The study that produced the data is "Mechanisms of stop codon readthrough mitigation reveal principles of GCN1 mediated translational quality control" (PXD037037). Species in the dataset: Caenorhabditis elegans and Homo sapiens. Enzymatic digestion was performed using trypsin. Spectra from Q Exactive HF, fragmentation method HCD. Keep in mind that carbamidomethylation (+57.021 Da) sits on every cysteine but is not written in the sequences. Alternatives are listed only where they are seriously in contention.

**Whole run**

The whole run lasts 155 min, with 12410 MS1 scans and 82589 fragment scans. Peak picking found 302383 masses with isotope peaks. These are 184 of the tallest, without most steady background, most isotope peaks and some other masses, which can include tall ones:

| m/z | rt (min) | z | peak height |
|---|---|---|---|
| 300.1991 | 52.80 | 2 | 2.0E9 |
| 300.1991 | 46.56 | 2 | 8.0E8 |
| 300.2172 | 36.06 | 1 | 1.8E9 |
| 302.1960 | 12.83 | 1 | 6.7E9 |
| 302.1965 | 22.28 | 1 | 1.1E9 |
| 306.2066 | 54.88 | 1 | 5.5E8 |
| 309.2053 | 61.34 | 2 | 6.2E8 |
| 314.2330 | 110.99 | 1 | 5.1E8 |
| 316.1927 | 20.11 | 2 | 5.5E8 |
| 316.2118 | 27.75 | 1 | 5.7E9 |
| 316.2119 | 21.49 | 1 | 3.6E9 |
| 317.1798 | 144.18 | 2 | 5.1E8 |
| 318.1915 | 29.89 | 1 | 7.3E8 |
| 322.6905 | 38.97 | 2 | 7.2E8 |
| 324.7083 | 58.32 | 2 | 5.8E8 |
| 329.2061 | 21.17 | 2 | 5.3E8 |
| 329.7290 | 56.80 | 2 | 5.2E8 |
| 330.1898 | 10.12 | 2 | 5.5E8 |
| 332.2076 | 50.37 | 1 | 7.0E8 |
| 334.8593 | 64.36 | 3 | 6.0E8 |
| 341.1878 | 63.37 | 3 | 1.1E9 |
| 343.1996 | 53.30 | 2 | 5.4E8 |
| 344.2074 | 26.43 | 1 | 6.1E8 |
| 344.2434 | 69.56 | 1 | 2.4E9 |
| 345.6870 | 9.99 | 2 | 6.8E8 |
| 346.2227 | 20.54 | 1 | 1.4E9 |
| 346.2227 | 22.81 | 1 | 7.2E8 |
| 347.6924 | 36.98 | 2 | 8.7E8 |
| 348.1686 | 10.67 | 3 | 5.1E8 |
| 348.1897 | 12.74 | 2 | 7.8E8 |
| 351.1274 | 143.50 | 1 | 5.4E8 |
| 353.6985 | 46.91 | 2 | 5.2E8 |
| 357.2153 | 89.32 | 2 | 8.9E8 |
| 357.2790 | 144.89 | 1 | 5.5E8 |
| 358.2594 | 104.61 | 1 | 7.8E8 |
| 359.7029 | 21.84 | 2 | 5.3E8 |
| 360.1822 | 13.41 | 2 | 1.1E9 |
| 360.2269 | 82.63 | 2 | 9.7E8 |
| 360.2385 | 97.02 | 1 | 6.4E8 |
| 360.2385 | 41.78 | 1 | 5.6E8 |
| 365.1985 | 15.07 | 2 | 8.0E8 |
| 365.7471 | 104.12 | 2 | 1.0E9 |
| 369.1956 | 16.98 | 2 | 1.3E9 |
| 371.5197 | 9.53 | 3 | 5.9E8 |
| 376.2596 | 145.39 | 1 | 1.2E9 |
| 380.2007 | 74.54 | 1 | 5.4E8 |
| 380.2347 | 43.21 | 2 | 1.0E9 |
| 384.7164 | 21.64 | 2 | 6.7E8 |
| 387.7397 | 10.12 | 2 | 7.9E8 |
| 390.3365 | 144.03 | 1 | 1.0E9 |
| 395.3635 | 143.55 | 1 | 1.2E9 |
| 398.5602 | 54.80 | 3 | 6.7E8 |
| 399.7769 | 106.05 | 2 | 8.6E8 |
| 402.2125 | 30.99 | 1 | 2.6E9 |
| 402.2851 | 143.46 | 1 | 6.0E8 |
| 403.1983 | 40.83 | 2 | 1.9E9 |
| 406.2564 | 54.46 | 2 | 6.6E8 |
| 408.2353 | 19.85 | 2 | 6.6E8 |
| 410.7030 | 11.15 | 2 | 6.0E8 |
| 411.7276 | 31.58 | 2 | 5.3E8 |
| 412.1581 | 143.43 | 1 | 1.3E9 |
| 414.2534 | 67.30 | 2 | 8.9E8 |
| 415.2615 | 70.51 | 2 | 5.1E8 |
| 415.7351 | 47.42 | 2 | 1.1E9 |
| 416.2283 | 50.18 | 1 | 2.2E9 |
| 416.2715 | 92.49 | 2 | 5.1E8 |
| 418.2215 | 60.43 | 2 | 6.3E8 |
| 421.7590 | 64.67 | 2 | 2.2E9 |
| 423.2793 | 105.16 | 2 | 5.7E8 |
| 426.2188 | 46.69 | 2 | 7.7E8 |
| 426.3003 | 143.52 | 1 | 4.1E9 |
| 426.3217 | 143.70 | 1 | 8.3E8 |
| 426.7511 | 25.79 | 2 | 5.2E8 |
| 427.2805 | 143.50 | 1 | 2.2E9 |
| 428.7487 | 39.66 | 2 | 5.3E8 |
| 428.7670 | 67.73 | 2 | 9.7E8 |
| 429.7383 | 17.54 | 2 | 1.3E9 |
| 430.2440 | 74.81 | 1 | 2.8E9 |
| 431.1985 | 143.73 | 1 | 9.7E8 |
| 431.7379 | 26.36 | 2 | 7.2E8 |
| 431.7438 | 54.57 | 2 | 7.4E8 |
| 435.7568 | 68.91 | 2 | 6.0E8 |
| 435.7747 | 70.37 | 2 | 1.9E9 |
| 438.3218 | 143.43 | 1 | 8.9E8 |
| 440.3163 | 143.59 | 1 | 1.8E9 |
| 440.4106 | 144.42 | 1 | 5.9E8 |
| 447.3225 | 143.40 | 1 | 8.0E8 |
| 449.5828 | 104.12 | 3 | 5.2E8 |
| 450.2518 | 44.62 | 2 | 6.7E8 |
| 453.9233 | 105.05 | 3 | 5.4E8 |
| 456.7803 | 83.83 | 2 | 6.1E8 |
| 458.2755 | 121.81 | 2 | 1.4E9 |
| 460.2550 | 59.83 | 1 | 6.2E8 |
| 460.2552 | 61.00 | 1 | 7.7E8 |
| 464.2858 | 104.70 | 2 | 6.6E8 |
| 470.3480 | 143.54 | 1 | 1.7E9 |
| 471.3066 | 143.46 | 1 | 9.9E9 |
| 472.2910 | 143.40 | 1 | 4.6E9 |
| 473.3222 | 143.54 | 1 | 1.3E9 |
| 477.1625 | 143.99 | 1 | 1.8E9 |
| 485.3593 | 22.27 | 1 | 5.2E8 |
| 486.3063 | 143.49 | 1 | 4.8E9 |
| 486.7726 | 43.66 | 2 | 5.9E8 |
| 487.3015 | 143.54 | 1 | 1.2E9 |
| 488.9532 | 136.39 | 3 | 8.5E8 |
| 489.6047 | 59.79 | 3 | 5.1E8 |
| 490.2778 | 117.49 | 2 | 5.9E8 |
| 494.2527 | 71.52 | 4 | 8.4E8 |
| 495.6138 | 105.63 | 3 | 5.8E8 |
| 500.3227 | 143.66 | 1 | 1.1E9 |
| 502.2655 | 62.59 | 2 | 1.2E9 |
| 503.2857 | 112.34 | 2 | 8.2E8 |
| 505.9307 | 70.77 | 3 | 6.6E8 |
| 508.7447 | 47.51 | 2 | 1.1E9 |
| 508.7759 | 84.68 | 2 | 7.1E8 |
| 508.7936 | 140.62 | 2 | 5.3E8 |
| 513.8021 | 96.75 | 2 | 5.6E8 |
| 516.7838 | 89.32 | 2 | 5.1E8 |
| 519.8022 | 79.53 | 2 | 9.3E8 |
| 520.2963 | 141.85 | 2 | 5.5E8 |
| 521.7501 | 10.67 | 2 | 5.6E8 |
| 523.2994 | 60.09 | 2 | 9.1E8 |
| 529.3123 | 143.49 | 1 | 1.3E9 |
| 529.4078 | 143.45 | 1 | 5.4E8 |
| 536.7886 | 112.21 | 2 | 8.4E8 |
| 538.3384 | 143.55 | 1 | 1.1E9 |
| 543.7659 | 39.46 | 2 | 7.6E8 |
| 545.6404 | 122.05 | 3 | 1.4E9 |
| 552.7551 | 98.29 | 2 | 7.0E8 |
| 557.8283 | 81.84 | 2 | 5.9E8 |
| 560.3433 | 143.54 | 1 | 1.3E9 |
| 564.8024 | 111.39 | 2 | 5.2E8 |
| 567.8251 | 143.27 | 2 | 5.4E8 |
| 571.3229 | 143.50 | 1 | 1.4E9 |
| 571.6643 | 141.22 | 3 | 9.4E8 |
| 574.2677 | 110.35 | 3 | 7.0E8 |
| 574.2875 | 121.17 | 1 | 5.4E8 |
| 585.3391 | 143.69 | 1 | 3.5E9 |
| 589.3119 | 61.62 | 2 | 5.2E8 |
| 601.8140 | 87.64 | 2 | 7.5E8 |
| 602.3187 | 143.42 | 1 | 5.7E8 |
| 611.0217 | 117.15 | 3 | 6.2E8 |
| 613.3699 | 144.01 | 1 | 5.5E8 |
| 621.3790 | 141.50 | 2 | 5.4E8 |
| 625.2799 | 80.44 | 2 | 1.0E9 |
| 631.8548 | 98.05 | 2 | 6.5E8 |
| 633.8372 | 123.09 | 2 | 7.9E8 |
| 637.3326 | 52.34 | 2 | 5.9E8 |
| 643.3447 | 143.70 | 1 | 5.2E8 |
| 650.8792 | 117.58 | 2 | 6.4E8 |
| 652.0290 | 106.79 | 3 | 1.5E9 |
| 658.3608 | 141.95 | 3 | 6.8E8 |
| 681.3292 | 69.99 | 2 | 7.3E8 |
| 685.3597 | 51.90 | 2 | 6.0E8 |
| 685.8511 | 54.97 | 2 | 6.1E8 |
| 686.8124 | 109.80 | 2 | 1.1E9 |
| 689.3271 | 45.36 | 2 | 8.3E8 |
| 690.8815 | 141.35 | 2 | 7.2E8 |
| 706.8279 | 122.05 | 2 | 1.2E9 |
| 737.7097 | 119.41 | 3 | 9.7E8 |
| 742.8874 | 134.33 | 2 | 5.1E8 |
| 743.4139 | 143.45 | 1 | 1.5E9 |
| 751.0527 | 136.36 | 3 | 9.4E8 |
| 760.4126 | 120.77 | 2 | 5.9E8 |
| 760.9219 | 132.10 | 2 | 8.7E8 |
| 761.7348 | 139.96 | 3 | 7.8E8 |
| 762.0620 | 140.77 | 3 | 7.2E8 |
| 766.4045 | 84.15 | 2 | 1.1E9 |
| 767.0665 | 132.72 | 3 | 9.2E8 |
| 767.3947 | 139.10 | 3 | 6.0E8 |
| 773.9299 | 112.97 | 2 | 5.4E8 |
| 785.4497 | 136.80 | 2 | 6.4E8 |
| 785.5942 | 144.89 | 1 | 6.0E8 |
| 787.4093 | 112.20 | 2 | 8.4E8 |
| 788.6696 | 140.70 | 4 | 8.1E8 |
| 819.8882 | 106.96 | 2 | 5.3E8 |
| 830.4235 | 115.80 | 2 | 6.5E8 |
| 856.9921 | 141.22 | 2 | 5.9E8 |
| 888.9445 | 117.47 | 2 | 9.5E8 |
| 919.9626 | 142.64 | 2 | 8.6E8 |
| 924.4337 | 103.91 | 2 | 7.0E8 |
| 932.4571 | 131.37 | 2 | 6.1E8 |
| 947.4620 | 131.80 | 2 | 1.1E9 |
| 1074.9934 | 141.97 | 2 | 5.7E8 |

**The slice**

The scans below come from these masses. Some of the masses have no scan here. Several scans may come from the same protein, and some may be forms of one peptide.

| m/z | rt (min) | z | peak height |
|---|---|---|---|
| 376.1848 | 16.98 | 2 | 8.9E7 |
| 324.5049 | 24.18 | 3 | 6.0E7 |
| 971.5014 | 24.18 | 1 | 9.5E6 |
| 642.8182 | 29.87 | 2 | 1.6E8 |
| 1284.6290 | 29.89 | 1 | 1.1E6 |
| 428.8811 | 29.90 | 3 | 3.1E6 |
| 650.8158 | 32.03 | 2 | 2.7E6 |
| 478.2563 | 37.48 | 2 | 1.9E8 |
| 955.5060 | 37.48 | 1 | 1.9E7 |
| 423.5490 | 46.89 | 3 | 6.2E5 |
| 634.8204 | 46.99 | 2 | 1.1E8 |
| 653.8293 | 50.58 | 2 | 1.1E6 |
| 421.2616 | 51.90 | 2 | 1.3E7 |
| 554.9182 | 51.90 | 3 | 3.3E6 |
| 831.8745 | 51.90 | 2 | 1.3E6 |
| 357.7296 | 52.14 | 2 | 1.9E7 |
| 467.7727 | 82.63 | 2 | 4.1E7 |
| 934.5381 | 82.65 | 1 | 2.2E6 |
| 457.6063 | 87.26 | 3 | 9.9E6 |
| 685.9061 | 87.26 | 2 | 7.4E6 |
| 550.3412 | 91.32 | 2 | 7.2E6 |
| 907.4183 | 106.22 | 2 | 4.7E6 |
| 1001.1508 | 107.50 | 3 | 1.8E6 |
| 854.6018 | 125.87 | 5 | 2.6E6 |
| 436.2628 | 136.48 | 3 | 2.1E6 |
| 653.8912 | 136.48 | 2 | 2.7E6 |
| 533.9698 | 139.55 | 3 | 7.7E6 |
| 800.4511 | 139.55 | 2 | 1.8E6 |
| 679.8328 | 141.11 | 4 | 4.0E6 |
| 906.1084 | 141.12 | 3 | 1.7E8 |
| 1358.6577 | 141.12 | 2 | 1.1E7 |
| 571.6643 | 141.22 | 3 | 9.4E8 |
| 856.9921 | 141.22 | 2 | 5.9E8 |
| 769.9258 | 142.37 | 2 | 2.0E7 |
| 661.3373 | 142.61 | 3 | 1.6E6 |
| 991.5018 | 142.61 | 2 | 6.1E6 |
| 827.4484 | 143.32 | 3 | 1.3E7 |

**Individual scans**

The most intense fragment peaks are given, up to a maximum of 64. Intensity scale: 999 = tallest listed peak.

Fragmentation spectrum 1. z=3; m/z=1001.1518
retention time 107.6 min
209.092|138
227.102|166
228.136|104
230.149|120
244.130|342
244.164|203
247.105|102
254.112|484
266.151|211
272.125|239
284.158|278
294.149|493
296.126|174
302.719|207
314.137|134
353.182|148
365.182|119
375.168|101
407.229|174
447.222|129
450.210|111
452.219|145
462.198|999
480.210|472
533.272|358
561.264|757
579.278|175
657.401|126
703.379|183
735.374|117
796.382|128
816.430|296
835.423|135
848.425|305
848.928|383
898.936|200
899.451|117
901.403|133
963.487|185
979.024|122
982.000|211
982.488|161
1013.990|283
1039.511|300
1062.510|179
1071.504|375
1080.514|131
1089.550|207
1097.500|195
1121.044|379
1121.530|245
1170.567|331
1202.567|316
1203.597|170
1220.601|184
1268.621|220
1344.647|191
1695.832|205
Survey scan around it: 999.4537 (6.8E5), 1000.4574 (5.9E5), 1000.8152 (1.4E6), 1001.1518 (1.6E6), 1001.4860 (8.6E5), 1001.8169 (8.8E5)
Plausible peptides:
- EPSPSVYVDTETPEHQQLQNSGGLLM(ox)K at M+1: secure, 99%
From: FHA domain-containing protein (edc-4, A0A8S4QCB9)
Peak labels:
294.15,y2
254.11,int SPS-H2O
480.21,b5-H2O
848.93,y15²⁺ 13C
1121.04,y20²⁺
1071.50,y19²⁺
1170.57,y21-CH4SO²⁺
1202.57,y21²⁺
848.43,y15²⁺
1039.51,y19-CH4SO²⁺
1013.99,y18²⁺
284.16,int PSV
272.13,int SPS
266.15,int PSV-H2O
1695.83,y15
898.94,y16²⁺
963.49,y9
703.38,y7-H2O
1062.51,y19-H2O²⁺
579.28,b6-H2O
296.13,b3-H2O
407.23,y3
227.10,b2
209.09,b2-H2O
835.42,y8
314.14,b3
447.22,int PSVY
230.15,y2-CH4SO
735.37,y13²⁺

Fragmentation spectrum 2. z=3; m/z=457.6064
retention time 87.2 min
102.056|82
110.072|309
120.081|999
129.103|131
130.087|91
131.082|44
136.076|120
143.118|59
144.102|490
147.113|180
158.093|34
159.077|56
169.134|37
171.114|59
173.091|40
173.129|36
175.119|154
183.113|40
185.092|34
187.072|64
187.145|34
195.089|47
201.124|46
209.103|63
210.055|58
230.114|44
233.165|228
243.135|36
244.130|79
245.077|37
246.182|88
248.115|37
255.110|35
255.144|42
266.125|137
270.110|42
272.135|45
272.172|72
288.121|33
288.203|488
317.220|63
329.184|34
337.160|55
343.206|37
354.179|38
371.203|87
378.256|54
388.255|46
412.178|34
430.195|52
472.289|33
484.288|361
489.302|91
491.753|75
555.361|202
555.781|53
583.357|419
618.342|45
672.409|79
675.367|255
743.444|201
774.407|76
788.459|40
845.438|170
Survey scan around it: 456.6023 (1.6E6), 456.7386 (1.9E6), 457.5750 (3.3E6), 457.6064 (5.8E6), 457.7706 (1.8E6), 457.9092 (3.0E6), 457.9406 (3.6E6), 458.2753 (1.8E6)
Plausible peptides:
- DRVLVLGETAAVK: secure, 99%
From: Dolichyl-diphosphooligosaccharide--protein glycosyltransferase 48 kDa subunit (ostb-1, P45971)
Peak labels:
583.36,b5
484.29,b4
675.37,y7
555.36,a5
147.11,y1
129.10,y1-H2O
130.09,y1-NH3
489.30,y5
246.18,y2
371.20,b3
102.06,imm E
244.13,int TAA
317.22,y3
388.26,y4
618.34,y6
272.14,b2
270.11,int GET-H2O
788.46,y8
354.18,b3-NH3
343.21,a3
255.11,b2-NH3
329.18,y7-H2O²⁺
288.12,int GET

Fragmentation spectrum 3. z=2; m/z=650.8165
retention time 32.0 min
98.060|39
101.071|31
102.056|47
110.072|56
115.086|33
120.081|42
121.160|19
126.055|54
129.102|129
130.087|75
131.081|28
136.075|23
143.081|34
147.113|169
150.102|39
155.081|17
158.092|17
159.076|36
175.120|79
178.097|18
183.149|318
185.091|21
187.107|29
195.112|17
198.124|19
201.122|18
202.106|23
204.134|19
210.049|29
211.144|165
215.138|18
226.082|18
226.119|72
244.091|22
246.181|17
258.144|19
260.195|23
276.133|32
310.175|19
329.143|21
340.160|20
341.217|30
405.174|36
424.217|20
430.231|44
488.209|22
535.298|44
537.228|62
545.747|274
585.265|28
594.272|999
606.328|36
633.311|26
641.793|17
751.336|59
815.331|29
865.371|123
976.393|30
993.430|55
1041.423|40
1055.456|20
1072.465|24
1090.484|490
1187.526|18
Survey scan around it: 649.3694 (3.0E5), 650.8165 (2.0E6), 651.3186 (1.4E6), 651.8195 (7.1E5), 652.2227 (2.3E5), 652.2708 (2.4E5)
Plausible peptides:
- LPPQNTGM(diox)GPEK: probable, 85%
From: Large ribosomal subunit protein uL10 (rplp-0, Q93572)
Peak labels:
594.27,y11²⁺
1090.48,y10
183.15,a2
545.75,y10²⁺
147.11,y1
211.14,b2
129.10,y1-H2O
865.37,y8
130.09,y1-NH3
226.12,int PQ
537.23,y10-NH3²⁺
751.34,y7
993.43,y9
102.06,imm E
430.23,y4
159.08,int TG
101.07,imm Q
131.08,int TG-CO
585.27,y11-H2O²⁺
1072.47,y10-H2O
488.21,y9-H2O²⁺
340.16,int PQN
258.14,y2-H2O
198.12,int PQ-CO
195.11,int PP
155.08,int GP

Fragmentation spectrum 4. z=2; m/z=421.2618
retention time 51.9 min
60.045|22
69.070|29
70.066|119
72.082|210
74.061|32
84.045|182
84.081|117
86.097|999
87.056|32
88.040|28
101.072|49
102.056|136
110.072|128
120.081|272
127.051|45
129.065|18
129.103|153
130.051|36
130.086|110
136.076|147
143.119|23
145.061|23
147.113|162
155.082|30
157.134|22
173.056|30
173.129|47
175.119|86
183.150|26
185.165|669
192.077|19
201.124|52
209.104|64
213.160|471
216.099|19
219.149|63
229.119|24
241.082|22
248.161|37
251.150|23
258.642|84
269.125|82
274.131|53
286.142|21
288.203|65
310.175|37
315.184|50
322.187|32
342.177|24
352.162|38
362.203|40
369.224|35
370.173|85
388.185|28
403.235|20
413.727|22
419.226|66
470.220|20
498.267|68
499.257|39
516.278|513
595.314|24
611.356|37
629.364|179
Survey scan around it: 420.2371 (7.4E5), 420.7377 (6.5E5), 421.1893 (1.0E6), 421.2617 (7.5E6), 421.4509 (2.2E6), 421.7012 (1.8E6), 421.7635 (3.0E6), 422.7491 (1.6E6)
Plausible peptides:
- IVIPGNTK: secure, 99%
From: FHA domain-containing protein (edc-4, A0A8S4QCB9)
Peak labels:
86.10,imm L/I
185.17,a2
516.28,y5
213.16,b2
72.08,imm V
629.36,y6
147.11,y1
129.10,y1-H2O
70.07,imm P
84.08,imm K-NH3
130.09,y1-NH3
370.17,int PGNT
258.64,y5²⁺
269.13,int PGN
498.27,y5-H2O
419.23,y4
315.18,y6²⁺
362.20,y3
499.26,y5-NH3
611.36,y6-H2O
248.16,y2
74.06,imm T
87.06,imm N
155.08,int PG
216.10,int NT

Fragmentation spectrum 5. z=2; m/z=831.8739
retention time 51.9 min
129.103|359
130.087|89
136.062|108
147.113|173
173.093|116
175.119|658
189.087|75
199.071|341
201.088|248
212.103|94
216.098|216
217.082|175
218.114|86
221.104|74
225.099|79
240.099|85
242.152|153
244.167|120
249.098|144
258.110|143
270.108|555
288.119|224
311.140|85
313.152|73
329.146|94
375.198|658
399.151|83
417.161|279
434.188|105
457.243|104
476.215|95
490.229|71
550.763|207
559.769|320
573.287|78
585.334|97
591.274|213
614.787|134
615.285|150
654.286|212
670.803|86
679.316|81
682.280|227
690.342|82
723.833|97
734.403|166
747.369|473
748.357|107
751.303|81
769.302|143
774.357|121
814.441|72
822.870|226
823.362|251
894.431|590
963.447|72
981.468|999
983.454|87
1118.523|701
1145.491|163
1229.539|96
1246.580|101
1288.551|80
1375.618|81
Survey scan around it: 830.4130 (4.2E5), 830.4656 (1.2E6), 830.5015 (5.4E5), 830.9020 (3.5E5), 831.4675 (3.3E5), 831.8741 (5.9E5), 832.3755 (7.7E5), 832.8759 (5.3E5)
Plausible peptides:
- DTAEQHSFGVTDAER: secure, 99%
From: Exocyst complex component 6 (sec-15, Q18286)
Peak labels:
981.47,y9
1118.52,y10
175.12,y1
375.20,y3
894.43,y8
270.11,b3-H2O
747.37,y7
199.07,b2-H2O
559.77,y10²⁺
417.16,b4
823.36,precursor-NH3²⁺
201.09,int AE
682.28,b6
822.87,precursor-H2O²⁺
288.12,b3
591.27,y5
654.29,a6
550.76,y10-H2O²⁺
217.08,b2
615.29,y11-NH3²⁺
258.11,int EQ
614.79,y11-H2O²⁺
774.36,y14²⁺
173.09,int TA
1246.58,y11
723.83,y13²⁺
329.15,int AEQ
240.10,int EQ-H2O
399.15,b4-H2O
690.34,y6
679.32,y12-H2O²⁺
1375.62,y12
751.30,b7-H2O
1288.55,b12
225.10,int HS
189.09,a2
963.45,y9-H2O
490.23,y4

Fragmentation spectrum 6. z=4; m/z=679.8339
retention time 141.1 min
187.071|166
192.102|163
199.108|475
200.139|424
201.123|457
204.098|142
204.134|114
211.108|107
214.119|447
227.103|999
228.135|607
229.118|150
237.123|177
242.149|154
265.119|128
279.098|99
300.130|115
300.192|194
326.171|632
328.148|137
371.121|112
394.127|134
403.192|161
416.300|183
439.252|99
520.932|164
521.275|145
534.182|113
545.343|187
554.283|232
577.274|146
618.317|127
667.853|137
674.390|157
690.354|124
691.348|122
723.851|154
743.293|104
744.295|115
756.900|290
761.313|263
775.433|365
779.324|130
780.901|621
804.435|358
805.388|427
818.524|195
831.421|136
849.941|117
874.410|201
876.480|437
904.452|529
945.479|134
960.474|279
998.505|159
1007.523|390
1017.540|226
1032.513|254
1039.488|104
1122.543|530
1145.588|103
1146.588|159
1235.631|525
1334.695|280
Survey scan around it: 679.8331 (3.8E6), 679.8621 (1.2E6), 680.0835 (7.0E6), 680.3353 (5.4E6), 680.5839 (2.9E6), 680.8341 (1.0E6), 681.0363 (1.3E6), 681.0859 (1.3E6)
Plausible peptides:
- QVYDDGTLYTPEVLDMTTEELRK: secure, 99%
From: Large ribosomal subunit protein uL10 (rplp-0, Q93572)
Peak labels:
227.10,int PE
326.17,int PEV
780.90,y13²⁺
228.14,b2
1122.54,y9
904.45,y15-NH3²⁺
1235.63,y10
199.11,int TP
201.12,int EV-CO
876.48,y7
200.14,a2
1007.52,y8
775.43,y6
1334.70,y11
761.31,b7-H2O
554.28,int PEVLD
874.41,b8-H2O
545.34,y4
416.30,y3
237.12,int YT-CO
520.93,y13³⁺
674.39,y5
723.85,y12-NH3²⁺
229.12,int EV
328.15,int TPE
667.85,y11²⁺
831.42,y14²⁺
394.13,int YDD
779.32,b7
265.12,int YT
618.32,y10²⁺
211.11,b2-NH3
439.25,int PEVL
279.10,int YD

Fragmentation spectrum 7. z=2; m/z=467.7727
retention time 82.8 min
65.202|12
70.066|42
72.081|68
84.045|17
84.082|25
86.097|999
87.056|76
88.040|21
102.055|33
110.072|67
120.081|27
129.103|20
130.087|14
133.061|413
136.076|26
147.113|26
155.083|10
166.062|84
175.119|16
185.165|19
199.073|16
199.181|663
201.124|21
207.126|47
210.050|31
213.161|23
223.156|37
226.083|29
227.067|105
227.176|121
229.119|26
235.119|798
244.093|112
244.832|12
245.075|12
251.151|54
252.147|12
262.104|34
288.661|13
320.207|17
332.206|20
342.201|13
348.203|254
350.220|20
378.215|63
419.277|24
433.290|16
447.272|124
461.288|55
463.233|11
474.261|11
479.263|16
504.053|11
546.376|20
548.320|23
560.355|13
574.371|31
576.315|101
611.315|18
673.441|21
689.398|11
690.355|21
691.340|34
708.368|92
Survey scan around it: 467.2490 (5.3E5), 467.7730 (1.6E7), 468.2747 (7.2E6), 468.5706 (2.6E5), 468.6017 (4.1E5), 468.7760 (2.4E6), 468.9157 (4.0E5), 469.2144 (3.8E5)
Plausible peptides:
- LLPHIVEN: secure, 99%
From: Large ribosomal subunit protein uL10 (rplp-0, Q93572)
Peak labels:
86.10,imm L/I
235.12,int PH
199.18,a2
133.06,y1
348.20,int LPH
447.27,int PHIV
227.18,b2
244.09,y2-H2O
576.32,int PHIVE
708.37,y6
87.06,imm N
72.08,imm V
110.07,imm H
461.29,b4
251.15,int HI
207.13,int PH-CO
70.07,imm P
223.16,int HI-CO
691.34,y6-NH3
262.10,y2
102.06,imm E
574.37,b5
229.12,int VE
213.16,int IV
201.12,int VE-CO
690.36,y6-H2O
673.44,b6
350.22,int HIV
546.38,a5
185.17,int IV-CO
611.32,y5
84.05,imm E-H2O
433.29,a4
479.26,int HIVE
342.20,int IVE
245.08,y2-NH3
474.26,y4

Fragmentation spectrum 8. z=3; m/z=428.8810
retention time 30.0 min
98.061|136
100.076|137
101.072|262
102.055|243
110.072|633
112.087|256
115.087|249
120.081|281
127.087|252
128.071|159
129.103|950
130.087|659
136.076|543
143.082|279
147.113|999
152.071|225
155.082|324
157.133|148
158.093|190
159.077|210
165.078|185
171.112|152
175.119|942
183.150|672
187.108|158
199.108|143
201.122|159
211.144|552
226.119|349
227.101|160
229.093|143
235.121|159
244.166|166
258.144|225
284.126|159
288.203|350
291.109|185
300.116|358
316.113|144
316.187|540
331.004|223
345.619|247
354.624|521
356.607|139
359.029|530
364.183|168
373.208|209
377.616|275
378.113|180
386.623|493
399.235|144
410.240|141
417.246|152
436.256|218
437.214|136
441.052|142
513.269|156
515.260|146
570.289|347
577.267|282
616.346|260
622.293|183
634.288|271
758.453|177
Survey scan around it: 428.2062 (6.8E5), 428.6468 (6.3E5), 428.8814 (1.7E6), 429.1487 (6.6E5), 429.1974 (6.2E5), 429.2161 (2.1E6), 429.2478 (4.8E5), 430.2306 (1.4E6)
Plausible peptides:
- LPPQNTGM(ox)GPEK: secure, 99%
From: Large ribosomal subunit protein uL10 (rplp-0, Q93572)
Peak labels:
147.11,y1
129.10,y1-H2O
183.15,a2
130.09,y1-NH3
211.14,b2
570.29,y6-CH4SO
577.27,y5
634.29,y6
101.07,imm Q
102.06,imm E
258.14,y2-H2O
436.26,b4
373.21,y3
284.13,int GPE
187.11,y3²⁺
513.27,y5-CH4SO
437.21,int PPQN

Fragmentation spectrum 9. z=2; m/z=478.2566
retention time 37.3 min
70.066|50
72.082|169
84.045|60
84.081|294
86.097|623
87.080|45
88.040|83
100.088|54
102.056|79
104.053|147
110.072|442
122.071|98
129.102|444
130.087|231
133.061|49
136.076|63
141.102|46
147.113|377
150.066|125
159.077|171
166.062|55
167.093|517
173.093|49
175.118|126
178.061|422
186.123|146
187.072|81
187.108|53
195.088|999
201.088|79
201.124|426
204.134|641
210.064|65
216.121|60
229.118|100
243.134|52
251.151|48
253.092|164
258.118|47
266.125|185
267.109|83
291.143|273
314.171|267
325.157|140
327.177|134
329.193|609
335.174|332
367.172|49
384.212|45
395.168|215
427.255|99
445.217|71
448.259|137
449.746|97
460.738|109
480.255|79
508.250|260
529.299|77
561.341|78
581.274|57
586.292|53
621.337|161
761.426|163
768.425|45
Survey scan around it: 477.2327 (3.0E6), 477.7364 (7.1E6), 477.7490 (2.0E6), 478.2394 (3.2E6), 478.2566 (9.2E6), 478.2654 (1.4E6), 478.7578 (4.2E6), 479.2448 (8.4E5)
Plausible peptides:
- GHAEILMGK: secure, 99%
From: Large ribosomal subunit protein uL10 (rplp-0, Q93572)
Peak labels:
195.09,b2
204.13,y2
86.10,imm L/I
167.09,a2
129.10,y1-H2O
110.07,imm H
147.11,y1
335.17,y3
84.08,imm K-NH3
314.17,int AEI
508.25,b5
130.09,y1-NH3
395.17,b4
266.13,b3
761.43,y7
621.34,b6
104.05,imm M
186.12,y2-H2O
448.26,y4
427.26,int AEIL
449.75,y8²⁺
201.09,int AE
102.06,imm E
480.26,a5
561.34,y5
216.12,y4-NH3²⁺
84.05,imm E-H2O
187.11,y2-NH3
243.13,int EI
367.17,a4
173.09,int AE-CO

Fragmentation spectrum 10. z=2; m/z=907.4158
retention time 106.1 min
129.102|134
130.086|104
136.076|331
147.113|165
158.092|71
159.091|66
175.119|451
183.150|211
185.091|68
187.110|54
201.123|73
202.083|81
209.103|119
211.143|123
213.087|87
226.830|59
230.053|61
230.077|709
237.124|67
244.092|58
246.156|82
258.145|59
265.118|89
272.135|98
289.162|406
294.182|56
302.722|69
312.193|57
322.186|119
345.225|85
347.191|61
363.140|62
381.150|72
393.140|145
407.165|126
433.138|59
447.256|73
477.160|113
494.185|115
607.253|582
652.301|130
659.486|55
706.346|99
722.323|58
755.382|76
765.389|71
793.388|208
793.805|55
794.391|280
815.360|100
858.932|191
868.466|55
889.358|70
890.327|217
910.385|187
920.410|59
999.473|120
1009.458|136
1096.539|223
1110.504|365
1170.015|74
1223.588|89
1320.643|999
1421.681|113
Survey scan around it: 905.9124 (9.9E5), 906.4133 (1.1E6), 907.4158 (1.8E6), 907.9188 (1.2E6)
Plausible peptides:
- DNYTPITVNSEEEFR: secure, 99%
From: Exocyst complex component 6 (sec-15, Q18286)
Peak labels:
1320.64,y11
230.08,b2
175.12,y1
1110.50,y9
136.08,imm Y
183.15,int PI-CO
910.39,y7
393.14,b3
1009.46,y8
652.30,y11-NH3²⁺
211.14,int PI
322.19,y2
494.19,b4
477.16,b4-NH3
1421.68,y12
1223.59,y10
265.12,int YT
202.08,a2
201.12,int TV
158.09,y1-NH3
237.12,int YT-CO
312.19,int TPI
294.18,int TPI-H2O

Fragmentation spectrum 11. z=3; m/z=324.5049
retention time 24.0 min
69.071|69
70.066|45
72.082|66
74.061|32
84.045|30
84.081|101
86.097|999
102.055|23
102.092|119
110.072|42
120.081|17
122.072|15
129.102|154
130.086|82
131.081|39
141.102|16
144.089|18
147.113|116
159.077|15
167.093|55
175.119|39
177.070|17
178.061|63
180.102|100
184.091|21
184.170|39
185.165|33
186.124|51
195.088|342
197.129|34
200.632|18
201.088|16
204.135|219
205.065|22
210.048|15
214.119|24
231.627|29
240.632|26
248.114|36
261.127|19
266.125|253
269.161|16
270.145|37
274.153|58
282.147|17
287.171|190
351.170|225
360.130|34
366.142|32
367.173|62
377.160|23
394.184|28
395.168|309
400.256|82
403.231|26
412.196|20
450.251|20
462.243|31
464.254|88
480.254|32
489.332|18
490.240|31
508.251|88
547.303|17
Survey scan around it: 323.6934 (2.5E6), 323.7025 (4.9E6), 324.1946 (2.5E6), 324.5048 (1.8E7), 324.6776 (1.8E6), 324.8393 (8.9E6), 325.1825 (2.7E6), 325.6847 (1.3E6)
Relative to scan 9, this peptide measures about 15.99 Da heavier. The peaks in common include scan 9's b2, b3, b4, b5, y1 and y2. Moved by the same mass: scan 9's y3 to 351.17, y4 to 464.25.
Plausible peptides:
- GHAEILM(ox)GK: secure, 99%
From: Large ribosomal subunit protein uL10 (rplp-0, Q93572)
Peak labels:
86.10,imm L/I
195.09,b2
395.17,b4
266.13,b3
351.17,y3
204.14,y2
287.17,y3-CH4SO
129.10,y1-H2O
147.11,y1
84.08,imm K-NH3
508.25,b5
464.25,y4
400.26,y4-CH4SO
130.09,y1-NH3
367.17,a4
167.09,a2
186.12,y2-H2O
110.07,imm H
248.11,b3-H2O
480.25,a5
74.06,y1²⁺
490.24,b5-H2O
84.05,imm E-H2O
377.16,b4-H2O
102.06,imm E
205.07,int M(ox)G
261.13,int LM(ox)
177.07,int M(ox)G-CO
201.09,int AE

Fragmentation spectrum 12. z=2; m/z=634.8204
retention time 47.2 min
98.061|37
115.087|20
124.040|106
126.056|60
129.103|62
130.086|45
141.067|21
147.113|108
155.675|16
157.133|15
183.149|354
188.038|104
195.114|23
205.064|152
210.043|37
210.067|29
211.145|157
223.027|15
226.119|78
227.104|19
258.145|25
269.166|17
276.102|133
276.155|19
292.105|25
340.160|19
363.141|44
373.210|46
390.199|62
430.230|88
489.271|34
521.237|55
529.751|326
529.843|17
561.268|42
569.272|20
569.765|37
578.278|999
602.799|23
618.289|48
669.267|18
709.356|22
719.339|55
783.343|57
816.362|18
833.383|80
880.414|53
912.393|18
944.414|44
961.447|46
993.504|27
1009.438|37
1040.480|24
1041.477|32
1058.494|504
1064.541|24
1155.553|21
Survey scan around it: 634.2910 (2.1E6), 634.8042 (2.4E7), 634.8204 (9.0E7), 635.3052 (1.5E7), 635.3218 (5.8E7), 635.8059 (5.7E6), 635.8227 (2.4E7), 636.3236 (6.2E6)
Against scan 8, this peptide measures about 15.99 Da lighter. The peaks in common include scan 8's b2, y1 and y3. Moved by the same mass: that scan's y5 to 561.27, y6 to 618.29.
Plausible peptides:
- LPPQNTGMGPEK: secure, 99%
From: Large ribosomal subunit protein uL10 (rplp-0, Q93572)
Peak labels:
578.28,y11²⁺
1058.49,y10
183.15,a2
529.75,y10²⁺
211.15,b2
147.11,y1
430.23,y4
833.38,y8
226.12,int PQ
129.10,y1-H2O
719.34,y7
521.24,y10-NH3²⁺
618.29,y6
961.45,y9
373.21,y3
130.09,y1-NH3
944.41,y9-NH3
561.27,y5
569.77,y11-NH3²⁺
1041.48,y10-NH3
258.15,y2-H2O
1040.48,y10-H2O
195.11,int PP
1155.55,y11
569.27,y11-H2O²⁺
227.10,int PE
340.16,int PQN
276.16,y2
816.36,y8-NH3

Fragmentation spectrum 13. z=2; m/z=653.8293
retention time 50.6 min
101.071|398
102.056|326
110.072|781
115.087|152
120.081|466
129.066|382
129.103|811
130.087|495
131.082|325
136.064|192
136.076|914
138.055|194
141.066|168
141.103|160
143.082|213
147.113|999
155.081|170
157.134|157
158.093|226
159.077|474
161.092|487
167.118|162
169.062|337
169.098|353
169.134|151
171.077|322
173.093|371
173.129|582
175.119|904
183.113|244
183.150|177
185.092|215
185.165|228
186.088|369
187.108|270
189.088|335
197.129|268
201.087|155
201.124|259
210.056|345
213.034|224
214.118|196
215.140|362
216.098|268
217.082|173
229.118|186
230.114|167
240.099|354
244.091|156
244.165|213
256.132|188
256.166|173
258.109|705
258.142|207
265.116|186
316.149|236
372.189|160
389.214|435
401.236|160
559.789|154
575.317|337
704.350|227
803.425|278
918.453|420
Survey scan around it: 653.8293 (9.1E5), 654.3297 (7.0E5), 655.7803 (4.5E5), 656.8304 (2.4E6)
Plausible peptides:
- TSSIDVESVNQK: secure, 99%
From: FHA domain-containing protein (edc-4, A0A8S4QCB9)
Peak labels:
147.11,y1
129.10,y1-H2O
258.11,b3-H2O
130.09,y1-NH3
161.09,a2
389.21,y3
918.45,b9
101.07,imm Q
575.32,y5
189.09,b2
102.06,imm E
171.08,b2-H2O
803.43,y7
316.15,int SID
704.35,y6
258.14,y2-NH3
372.19,y3-NH3
559.79,y10²⁺

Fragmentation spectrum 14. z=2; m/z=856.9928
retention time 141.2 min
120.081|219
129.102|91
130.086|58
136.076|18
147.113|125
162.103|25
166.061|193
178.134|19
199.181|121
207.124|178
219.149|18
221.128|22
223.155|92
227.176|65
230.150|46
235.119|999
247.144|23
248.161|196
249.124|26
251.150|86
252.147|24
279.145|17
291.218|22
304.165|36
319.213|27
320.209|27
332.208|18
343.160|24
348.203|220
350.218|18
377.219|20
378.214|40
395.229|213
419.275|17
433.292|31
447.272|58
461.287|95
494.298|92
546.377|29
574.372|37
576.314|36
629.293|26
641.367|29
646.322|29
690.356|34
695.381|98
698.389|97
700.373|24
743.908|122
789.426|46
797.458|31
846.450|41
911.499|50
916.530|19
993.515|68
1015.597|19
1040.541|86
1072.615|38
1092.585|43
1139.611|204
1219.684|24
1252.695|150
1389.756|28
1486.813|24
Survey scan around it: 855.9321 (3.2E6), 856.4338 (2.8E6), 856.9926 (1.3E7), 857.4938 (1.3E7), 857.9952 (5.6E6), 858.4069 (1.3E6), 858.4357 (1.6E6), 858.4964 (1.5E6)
Compared with scan 7, this peptide measures about 778.44 Da heavier. Recurring here: that scan's b2, b4 and b5. Shifted by that mass: scan 7's y1 to 911.50 (y8 here), y2 to 1040.54 (y9 here), y4 to 1252.70 (y11 here), y5 to 1389.76 (y12 here), y6 to 1486.81 (y13 here).
Plausible peptides:
- LLPHIVENVGFVFTK: secure, 99%
From: Large ribosomal subunit protein uL10 (rplp-0, Q93572)
Peak labels:
235.12,int PH
348.20,int LPH
120.08,imm F
395.23,y3
1139.61,y10
248.16,y2
207.12,int PH-CO
1252.70,y11
147.11,y1
743.91,y13²⁺
199.18,a2
695.38,y12²⁺
698.39,y6
461.29,b4
223.16,int HI-CO
494.30,y4
129.10,y1-H2O
1040.54,y9
251.15,int HI
227.18,b2
447.27,int PHIV
130.09,y1-NH3
911.50,y8
230.15,y2-H2O
1072.62,b10
574.37,b5
576.31,int PHIVE
304.17,int VGF
690.36,int PHIVEN
433.29,a4
797.46,y7
546.38,a5
641.37,y5
1389.76,y12
249.12,int FT
1219.68,b11
1486.81,y13
343.16,int VEN
247.14,int FV
221.13,int FT-CO
377.22,y3-H2O
916.53,b8
1015.60,b9
350.22,int HIV
219.15,int FV-CO

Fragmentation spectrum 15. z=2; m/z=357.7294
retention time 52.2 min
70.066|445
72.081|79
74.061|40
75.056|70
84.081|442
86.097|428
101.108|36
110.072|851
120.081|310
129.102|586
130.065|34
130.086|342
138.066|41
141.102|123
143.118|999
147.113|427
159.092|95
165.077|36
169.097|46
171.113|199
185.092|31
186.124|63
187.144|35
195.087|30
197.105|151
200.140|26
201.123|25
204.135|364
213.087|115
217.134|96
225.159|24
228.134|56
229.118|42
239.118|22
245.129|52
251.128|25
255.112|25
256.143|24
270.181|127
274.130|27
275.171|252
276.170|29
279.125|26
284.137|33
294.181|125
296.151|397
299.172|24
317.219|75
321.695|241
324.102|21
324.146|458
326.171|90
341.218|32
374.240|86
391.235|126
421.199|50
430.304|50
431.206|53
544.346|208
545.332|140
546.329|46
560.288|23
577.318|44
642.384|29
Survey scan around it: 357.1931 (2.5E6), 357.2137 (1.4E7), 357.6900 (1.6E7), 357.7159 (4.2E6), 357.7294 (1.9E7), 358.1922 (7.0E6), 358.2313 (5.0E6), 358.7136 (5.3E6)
Plausible peptides:
- GIGLVAGK: probable, 90%
From: Dolichyl-diphosphooligosaccharide--protein glycosyltransferase 48 kDa subunit (ostb-1, P45971)
Peak labels:
143.12,a2
129.10,y1-H2O
84.08,imm K-NH3
86.10,imm L/I
147.11,y1
204.14,y2
130.09,y1-NH3
275.17,y3
544.35,y6
171.11,b2
270.18,int GLV
374.24,y4
72.08,imm V
186.12,y2-H2O
228.13,b3
101.11,imm K
341.22,b4
200.14,a3

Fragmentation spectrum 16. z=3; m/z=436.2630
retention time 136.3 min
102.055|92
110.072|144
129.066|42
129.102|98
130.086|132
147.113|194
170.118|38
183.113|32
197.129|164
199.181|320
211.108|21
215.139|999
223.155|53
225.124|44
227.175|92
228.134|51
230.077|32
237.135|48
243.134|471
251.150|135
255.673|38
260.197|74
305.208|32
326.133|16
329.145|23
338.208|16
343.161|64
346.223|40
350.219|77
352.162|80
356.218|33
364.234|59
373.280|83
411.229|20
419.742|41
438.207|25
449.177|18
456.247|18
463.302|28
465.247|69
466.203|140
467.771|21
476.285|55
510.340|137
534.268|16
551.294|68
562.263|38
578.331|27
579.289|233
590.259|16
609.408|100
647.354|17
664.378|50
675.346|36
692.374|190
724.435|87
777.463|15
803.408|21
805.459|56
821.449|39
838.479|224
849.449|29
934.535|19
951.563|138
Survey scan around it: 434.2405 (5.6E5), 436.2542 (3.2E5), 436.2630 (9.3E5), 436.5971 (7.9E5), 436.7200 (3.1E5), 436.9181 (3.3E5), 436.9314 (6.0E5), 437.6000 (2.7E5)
Plausible peptides:
- IEILNDVHLIK: secure, 99%
From: Large ribosomal subunit protein uL10 (rplp-0, Q93572)
Peak labels:
215.14,a2
243.13,b2
199.18,int IL-CO
838.48,y7
147.11,y1
110.07,imm H
466.20,int NDVH
951.56,y8
510.34,y4
251.15,int HL
130.09,y1-NH3
609.41,y5
129.10,y1-H2O
227.18,int IL
102.06,imm E
724.44,y6
373.28,y3
352.16,int DVH
350.22,int VHL
260.20,y2
465.25,int DVHL
343.16,int LND
364.23,int HLI
476.29,y8²⁺
223.16,int HL-CO
228.13,int LN
237.14,int VH
225.12,b2-H2O
419.74,y7²⁺
821.45,y7-NH3
255.67,y4²⁺
356.22,b3
230.08,int ND
305.21,y5²⁺
463.30,int VHLI
329.15,int NDV
467.77,y8-NH3²⁺
411.23,y7-NH3²⁺
934.54,y8-NH3
456.25,int ILND
338.21,b3-H2O

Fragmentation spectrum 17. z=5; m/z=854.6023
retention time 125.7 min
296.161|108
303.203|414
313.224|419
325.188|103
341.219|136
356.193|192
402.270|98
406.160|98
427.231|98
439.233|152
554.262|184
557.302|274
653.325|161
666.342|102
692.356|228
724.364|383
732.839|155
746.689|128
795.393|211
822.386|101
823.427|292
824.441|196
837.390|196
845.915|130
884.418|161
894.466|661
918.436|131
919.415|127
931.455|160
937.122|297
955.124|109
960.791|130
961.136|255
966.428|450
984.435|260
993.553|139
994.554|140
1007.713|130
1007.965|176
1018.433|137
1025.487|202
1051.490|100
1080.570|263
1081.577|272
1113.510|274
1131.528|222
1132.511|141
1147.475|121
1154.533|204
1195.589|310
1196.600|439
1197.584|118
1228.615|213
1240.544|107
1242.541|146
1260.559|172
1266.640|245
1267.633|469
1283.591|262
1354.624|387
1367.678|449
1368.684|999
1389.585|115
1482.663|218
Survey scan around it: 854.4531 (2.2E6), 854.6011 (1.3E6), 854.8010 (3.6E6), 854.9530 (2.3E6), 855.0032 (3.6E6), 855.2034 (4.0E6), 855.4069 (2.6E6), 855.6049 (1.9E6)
Plausible peptides:
- EIAAEHGFEFEEAGTSVIDHHNYDQTLDSGDHTTLVVGK: probable, 90%
From: Dolichyl-diphosphooligosaccharide--protein glycosyltransferase 48 kDa subunit (ostb-1, P45971)
Peak labels:
966.43,b9-H2O
1367.68,y25-H2O²⁺
303.20,y3
937.12,y26³⁺
557.30,y11²⁺
1113.51,b10-H2O
1283.59,b23-H2O²⁺
984.44,b9
1131.53,b10
1228.62,y12
837.39,b8-H2O
1007.97,b19-H2O²⁺
1260.56,b11
884.42,y24³⁺
1242.54,b11-H2O
960.79,y27³⁺
1389.59,b12
296.16,b3-H2O
822.39,y22³⁺
402.27,y4
406.16,int EFE
Probably mixed in: NIQAEEMVEFDSGIK/2 at m/z 855.41, with b3 356.19, b4 427.23, y6 666.34, y10 1154.53, y12 1354.62

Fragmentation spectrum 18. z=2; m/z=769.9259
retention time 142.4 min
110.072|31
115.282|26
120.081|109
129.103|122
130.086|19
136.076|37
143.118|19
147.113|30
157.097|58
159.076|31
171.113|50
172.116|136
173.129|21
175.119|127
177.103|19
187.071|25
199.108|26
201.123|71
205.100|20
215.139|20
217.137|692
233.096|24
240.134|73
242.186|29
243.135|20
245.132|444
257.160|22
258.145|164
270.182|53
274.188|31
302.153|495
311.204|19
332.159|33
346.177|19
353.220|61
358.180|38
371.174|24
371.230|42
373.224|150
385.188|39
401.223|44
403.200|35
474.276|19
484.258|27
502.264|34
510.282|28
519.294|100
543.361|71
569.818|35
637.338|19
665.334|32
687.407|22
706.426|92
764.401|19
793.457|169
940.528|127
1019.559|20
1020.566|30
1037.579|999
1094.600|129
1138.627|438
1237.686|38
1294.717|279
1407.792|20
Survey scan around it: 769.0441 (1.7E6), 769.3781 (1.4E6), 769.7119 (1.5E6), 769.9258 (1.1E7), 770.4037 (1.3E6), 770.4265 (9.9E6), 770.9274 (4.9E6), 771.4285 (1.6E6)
Plausible peptides:
- MLGVTPFSYGLVVR: secure, 99%
From: Large ribosomal subunit protein uL10 (rplp-0, Q93572)
Peak labels:
1037.58,y9
217.14,a2
302.15,b3
245.13,b2
1138.63,y10
1294.72,y12
793.46,y7
258.15,int GVT
940.53,y8
175.12,y1
129.10,int GV-CO
120.08,imm F
519.29,y9²⁺
706.43,y6
240.13,int GVT-H2O
201.12,int VT
543.36,y5
157.10,int GV
270.18,int LGV
171.11,int LG
401.22,b4
371.23,int LGVT
1237.69,y11
136.08,imm Y
569.82,y10²⁺
332.16,int PFS
665.33,int PFSYGL
274.19,y2
484.26,b5-H2O
199.11,int TP
257.16,y2-NH3
173.13,int VT-CO
1407.79,y13
1019.56,y9-H2O
143.12,int LG-CO
346.18,int TPF

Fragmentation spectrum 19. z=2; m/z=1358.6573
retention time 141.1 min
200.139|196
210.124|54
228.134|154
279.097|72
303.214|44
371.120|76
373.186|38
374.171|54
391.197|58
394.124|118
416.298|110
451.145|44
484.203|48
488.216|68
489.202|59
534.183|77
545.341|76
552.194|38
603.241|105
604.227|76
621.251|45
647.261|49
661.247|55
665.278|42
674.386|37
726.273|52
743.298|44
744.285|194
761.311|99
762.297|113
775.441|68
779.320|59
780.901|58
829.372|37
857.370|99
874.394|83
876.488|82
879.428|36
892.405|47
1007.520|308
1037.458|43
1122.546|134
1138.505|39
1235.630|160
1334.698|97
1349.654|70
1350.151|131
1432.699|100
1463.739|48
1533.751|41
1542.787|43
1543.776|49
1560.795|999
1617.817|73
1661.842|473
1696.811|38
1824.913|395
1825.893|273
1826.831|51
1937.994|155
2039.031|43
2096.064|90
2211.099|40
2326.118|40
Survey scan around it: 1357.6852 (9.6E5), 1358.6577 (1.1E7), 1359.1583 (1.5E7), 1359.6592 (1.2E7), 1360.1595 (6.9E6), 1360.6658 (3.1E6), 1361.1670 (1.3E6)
Same neutral mass as scan 6, in a different charge state and at about the same time. Shared peaks include scan 6's y4, y5, y7, y8, y9, y10, y11 and y13²⁺.
Plausible peptides:
- QVYDDGTLYTPEVLDMTTEELRK: secure, 99%
From: Large ribosomal subunit protein uL10 (rplp-0, Q93572)
Peak labels:
1560.80,y13
1661.84,y14
1824.91,y15
1007.52,y8
200.14,a2
1235.63,y10
1937.99,y16
228.13,b2
1122.55,y9
1350.15,precursor-NH3²⁺
394.12,int YDD
762.30,b7-NH3
416.30,y3
603.24,b5-H2O
761.31,b7-H2O
1334.70,y11
2096.06,y18
874.39,b8-H2O
876.49,y7
604.23,b5-NH3
545.34,y4
279.10,int YD
1349.65,precursor-H2O²⁺
488.22,b4-H2O
489.20,b4-NH3
779.32,b7
391.20,b3
780.90,y13²⁺
661.25,b6-NH3
374.17,b3-NH3
210.12,b2-H2O
1543.78,y13-NH3
1463.74,y12
892.41,b8
621.25,b5
451.15,int YDDG
303.21,y2
1542.79,y13-H2O
1037.46,b9-H2O
2039.03,y17
2211.10,y19
2326.12,y20
1138.51,b10-H2O
373.19,b3-H2O
674.39,y5

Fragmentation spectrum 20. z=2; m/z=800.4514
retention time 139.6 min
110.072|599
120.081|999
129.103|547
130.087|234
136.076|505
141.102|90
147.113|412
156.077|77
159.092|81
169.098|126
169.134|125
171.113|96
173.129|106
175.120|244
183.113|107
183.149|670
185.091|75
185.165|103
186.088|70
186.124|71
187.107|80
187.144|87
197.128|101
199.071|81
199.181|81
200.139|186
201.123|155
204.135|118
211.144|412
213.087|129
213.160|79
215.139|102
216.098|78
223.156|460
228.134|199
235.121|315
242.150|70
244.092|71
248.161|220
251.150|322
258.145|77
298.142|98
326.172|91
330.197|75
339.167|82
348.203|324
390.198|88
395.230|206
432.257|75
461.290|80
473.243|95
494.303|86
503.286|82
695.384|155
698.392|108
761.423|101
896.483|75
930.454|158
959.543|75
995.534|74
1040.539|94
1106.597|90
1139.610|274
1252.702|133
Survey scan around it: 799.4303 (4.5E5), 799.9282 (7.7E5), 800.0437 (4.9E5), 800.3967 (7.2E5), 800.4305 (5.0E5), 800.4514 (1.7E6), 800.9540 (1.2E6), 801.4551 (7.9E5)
Against scan 14, this peptide measures about 113.08 Da lighter. The peaks in common include that scan's y2, y3, y4, y6, y9, y10, y11 and y12²⁺. Shifted by that mass: scan 14's b4 to 348.20 (b3 here), b5 to 461.29 (b4 here), b10 to 959.54 (b9 here), b11 to 1106.60 (b10 here).
Plausible peptides:
- LPHIVENVGFVFTK: secure, 99%
From: Large ribosomal subunit protein uL10 (rplp-0, Q93572)
Peak labels:
120.08,imm F
183.15,a2
110.07,imm H
129.10,y1-H2O
223.16,int HI-CO
147.11,y1
211.14,b2
348.20,b3
251.15,int HI
235.12,int PH
1139.61,y10
130.09,y1-NH3
248.16,y2
395.23,y3
695.38,y12²⁺
1252.70,y11
698.39,y6
185.17,int IV-CO
1040.54,y9
1106.60,b10
494.30,y4
461.29,b4
213.16,int IV
216.10,int EN-CO
959.54,b9
330.20,b3-H2O
244.09,int EN

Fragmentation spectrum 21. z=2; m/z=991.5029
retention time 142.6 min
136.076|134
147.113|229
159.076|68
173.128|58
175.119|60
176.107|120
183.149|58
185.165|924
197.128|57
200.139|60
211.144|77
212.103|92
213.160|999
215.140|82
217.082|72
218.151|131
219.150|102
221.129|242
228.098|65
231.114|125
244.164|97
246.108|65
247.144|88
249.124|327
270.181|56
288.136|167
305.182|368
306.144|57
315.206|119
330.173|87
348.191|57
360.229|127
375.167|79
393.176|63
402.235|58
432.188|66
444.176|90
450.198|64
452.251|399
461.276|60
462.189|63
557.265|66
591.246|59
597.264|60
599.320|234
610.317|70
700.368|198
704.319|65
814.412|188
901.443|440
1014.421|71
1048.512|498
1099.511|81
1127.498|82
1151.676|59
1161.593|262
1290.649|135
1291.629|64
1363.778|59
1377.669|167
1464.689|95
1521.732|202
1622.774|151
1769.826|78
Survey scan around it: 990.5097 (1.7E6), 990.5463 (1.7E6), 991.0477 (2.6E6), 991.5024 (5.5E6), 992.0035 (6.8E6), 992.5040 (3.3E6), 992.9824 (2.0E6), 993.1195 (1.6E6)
Plausible peptides:
- IVFTGSSELFSNTFFSAK: secure, 99%
From: Dolichyl-diphosphooligosaccharide--protein glycosyltransferase 48 kDa subunit (ostb-1, P45971)
Peak labels:
213.16,b2
185.17,a2
1048.51,y9
901.44,y8
452.25,y4
305.18,y3
249.12,int FT
1161.59,y10
221.13,int FT-CO
599.32,y5
147.11,y1
1521.73,y14
700.37,y6
814.41,y7
288.14,int FTG-H2O
1377.67,y12
1622.77,y15
1290.65,y11
218.15,y2
360.23,b3
231.11,int FT-H2O
219.15,int VF-CO
247.14,int VF
1769.83,y16
217.08,int SE
159.08,int TG
246.11,int TGS
228.10,int TGS-H2O
450.20,int FSNT
393.18,int FTGS
461.28,b4
200.14,y2-H2O
306.14,int FTG
348.19,int VFT

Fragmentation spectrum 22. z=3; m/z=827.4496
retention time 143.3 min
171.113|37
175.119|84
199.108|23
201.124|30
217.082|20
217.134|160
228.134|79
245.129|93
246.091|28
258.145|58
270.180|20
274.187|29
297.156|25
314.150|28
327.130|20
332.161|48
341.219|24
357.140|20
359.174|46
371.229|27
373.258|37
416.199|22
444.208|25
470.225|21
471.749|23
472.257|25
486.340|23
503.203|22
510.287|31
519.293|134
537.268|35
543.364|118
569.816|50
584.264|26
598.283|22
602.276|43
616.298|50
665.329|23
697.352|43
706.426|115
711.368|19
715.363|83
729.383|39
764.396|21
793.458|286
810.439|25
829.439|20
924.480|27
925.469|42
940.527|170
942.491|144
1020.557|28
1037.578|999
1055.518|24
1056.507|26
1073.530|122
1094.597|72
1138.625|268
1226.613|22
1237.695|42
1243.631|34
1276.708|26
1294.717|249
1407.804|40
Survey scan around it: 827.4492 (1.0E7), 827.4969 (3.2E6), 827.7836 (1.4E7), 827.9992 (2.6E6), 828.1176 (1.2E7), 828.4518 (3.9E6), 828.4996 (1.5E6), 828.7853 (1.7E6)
Against scan 18, this peptide measures about 941.49 Da heavier. The peaks in common include that scan's y8, y9, y9²⁺, y10, y10²⁺, y11, y12 and y13. Moved by the same mass: that scan's b3 to 1243.63 (b13 here).
Plausible peptides:
- VGASESALLNMLGVTPFSYGLVVR: secure, 99%
From: Large ribosomal subunit protein uL10 (rplp-0, Q93572)
Peak labels:
1037.58,y9
793.46,y7
1138.63,y10
1294.72,y12
940.53,y8
217.13,int PF-CO
942.49,b10
519.29,y9²⁺
1073.53,b11
543.36,y5
706.43,y6
245.13,int PF
175.12,y1
715.36,b8
228.13,b3
258.15,int GVT
569.82,y10²⁺
332.16,int PFS
359.17,int LNM
697.35,b8-H2O
602.28,b7
925.47,b10-NH3
1237.70,y11
1407.80,y13
171.11,int LG
373.26,y3
1243.63,b13
510.29,y9-H2O²⁺
201.12,int VT
274.19,y2
1020.56,y9-NH3
246.09,int NM
314.15,int PFS-H2O
924.48,b10-H2O
371.23,int LGVT
584.26,b7-H2O
1276.71,y12-H2O
1056.51,b11-NH3
810.44,b9-H2O
297.16,b4-H2O
472.26,int LLNM
444.21,b5
1055.52,b11-H2O
341.22,int LLN
665.33,int PFSYGL
199.11,int TP
486.34,y4
1226.61,b13-NH3
416.20,int NMLG
217.08,int SE
270.18,int LGV

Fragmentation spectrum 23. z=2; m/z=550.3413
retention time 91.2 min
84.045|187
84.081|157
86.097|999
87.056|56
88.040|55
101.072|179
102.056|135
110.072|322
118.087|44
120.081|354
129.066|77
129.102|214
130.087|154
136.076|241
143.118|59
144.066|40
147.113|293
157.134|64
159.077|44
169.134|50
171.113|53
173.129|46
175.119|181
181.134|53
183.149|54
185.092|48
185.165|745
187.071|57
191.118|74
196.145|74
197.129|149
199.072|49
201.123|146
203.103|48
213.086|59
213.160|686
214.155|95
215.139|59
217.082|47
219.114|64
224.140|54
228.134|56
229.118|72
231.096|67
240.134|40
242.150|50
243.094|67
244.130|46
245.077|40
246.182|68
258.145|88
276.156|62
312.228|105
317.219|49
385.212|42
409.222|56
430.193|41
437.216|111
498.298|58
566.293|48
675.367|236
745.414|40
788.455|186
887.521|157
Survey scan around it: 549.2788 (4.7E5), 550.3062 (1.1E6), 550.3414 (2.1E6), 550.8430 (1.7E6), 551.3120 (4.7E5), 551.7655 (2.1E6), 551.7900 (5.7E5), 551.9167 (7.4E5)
Relative to scan 2, the neutral mass is about 271.13 Da lighter. Shared peaks include scan 2's y1, y2, y3, y7 and y8. Shifted by that mass: that scan's b4 to 213.16 (b2 here), b5 to 312.23 (b3 here).
Plausible peptides:
- VLVLGETAAVK: secure, 99%
From: Dolichyl-diphosphooligosaccharide--protein glycosyltransferase 48 kDa subunit (ostb-1, P45971)
Peak labels:
86.10,imm L/I
185.17,a2
213.16,b2
147.11,y1
675.37,y7
129.10,y1-H2O
84.05,imm E-H2O
788.46,y8
887.52,y9
84.08,imm K-NH3
130.09,y1-NH3
102.06,imm E
312.23,b3
246.18,y2
231.10,int ET
213.09,int ET-H2O
143.12,int LG-CO
187.07,int GE
171.11,int LG
242.15,int AAV
317.22,y3
203.10,int ET-CO
244.13,int TAA
159.08,int GE-CO

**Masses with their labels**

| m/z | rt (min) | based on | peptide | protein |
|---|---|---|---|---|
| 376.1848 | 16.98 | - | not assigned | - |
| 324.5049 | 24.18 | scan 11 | GHAEILM(ox)GK | rplp-0 |
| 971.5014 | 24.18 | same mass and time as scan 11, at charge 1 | GHAEILM(ox)GK | rplp-0 |
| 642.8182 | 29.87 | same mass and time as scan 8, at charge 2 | LPPQNTGM(ox)GPEK | rplp-0 |
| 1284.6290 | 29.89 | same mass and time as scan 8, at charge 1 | LPPQNTGM(ox)GPEK | rplp-0 |
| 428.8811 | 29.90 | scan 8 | LPPQNTGM(ox)GPEK | rplp-0 |
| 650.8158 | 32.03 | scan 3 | LPPQNTGM(diox)GPEK | rplp-0 |
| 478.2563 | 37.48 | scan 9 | GHAEILMGK | rplp-0 |
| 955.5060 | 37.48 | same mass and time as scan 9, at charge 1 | GHAEILMGK | rplp-0 |
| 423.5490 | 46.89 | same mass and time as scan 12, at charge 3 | LPPQNTGMGPEK | rplp-0 |
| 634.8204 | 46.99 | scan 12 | LPPQNTGMGPEK | rplp-0 |
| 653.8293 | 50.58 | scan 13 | TSSIDVESVNQK | edc-4 |
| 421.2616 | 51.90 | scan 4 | IVIPGNTK | edc-4 |
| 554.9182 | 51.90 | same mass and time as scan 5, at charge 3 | DTAEQHSFGVTDAER | sec-15 |
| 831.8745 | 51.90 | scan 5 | DTAEQHSFGVTDAER | sec-15 |
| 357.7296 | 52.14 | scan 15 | GIGLVAGK | ostb-1 |
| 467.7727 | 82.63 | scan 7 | LLPHIVEN | rplp-0 |
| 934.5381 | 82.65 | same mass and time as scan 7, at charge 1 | LLPHIVEN | rplp-0 |
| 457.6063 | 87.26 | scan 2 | DRVLVLGETAAVK | ostb-1 |
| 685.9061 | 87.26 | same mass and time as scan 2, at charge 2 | DRVLVLGETAAVK | ostb-1 |
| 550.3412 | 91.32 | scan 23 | VLVLGETAAVK | ostb-1 |
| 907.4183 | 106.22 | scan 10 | DNYTPITVNSEEEFR | sec-15 |
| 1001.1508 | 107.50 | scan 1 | EPSPSVYVDTETPEHQQLQNSGGLLM(ox)K at M+1 | edc-4 |
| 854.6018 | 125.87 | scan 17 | EIAAEHGFEFEEAGTSVIDHHNYDQTLDSGDHTTLVVGK | ostb-1 |
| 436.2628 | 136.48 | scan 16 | IEILNDVHLIK | rplp-0 |
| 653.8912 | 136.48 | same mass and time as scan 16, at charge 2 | IEILNDVHLIK | rplp-0 |
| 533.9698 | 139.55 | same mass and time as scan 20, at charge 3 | LPHIVENVGFVFTK | rplp-0 |
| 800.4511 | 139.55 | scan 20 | LPHIVENVGFVFTK | rplp-0 |
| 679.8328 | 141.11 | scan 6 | QVYDDGTLYTPEVLDMTTEELRK | rplp-0 |
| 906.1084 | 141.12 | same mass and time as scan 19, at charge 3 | QVYDDGTLYTPEVLDMTTEELRK | rplp-0 |
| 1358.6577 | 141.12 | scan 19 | QVYDDGTLYTPEVLDMTTEELRK | rplp-0 |
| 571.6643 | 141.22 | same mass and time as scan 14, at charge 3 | LLPHIVENVGFVFTK | rplp-0 |
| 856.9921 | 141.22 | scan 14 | LLPHIVENVGFVFTK | rplp-0 |
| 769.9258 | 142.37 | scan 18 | MLGVTPFSYGLVVR | rplp-0 |
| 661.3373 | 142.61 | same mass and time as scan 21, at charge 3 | IVFTGSSELFSNTFFSAK | ostb-1 |
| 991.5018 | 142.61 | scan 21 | IVFTGSSELFSNTFFSAK | ostb-1 |
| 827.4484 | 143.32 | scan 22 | VGASESALLNMLGVTPFSYGLVVR | rplp-0 |

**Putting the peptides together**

- Scans 1, 4 and 13: 3 peptides of FHA domain-containing protein (edc-4, A0A8S4QCB9). These scans cover residues 487-513, 518-529 and 729-736 of its 845 residues.
- Scans 2, 15, 17, 21 and 23: 5 peptides of Dolichyl-diphosphooligosaccharide--protein glycosyltransferase 48 kDa subunit (ostb-1, P45971). These scans cover residues 21-33, 116-154, 177-184 and 233-250 of its 445 residues.
- Scans 3, 6, 7, 8, 9, 11, 12, 14, 16, 18, 19, 20 and 22: 9 peptides of Large ribosomal subunit protein uL10 (rplp-0, Q93572). These scans cover residues 49-57, 78-92, 123-134, 152-162 and 167-213 of its 312 residues.
- Scans 5 and 10: 2 peptides of Exocyst complex component 6 (sec-15, Q18286). These scans cover residues 237-251 and 464-478 of its 817 residues.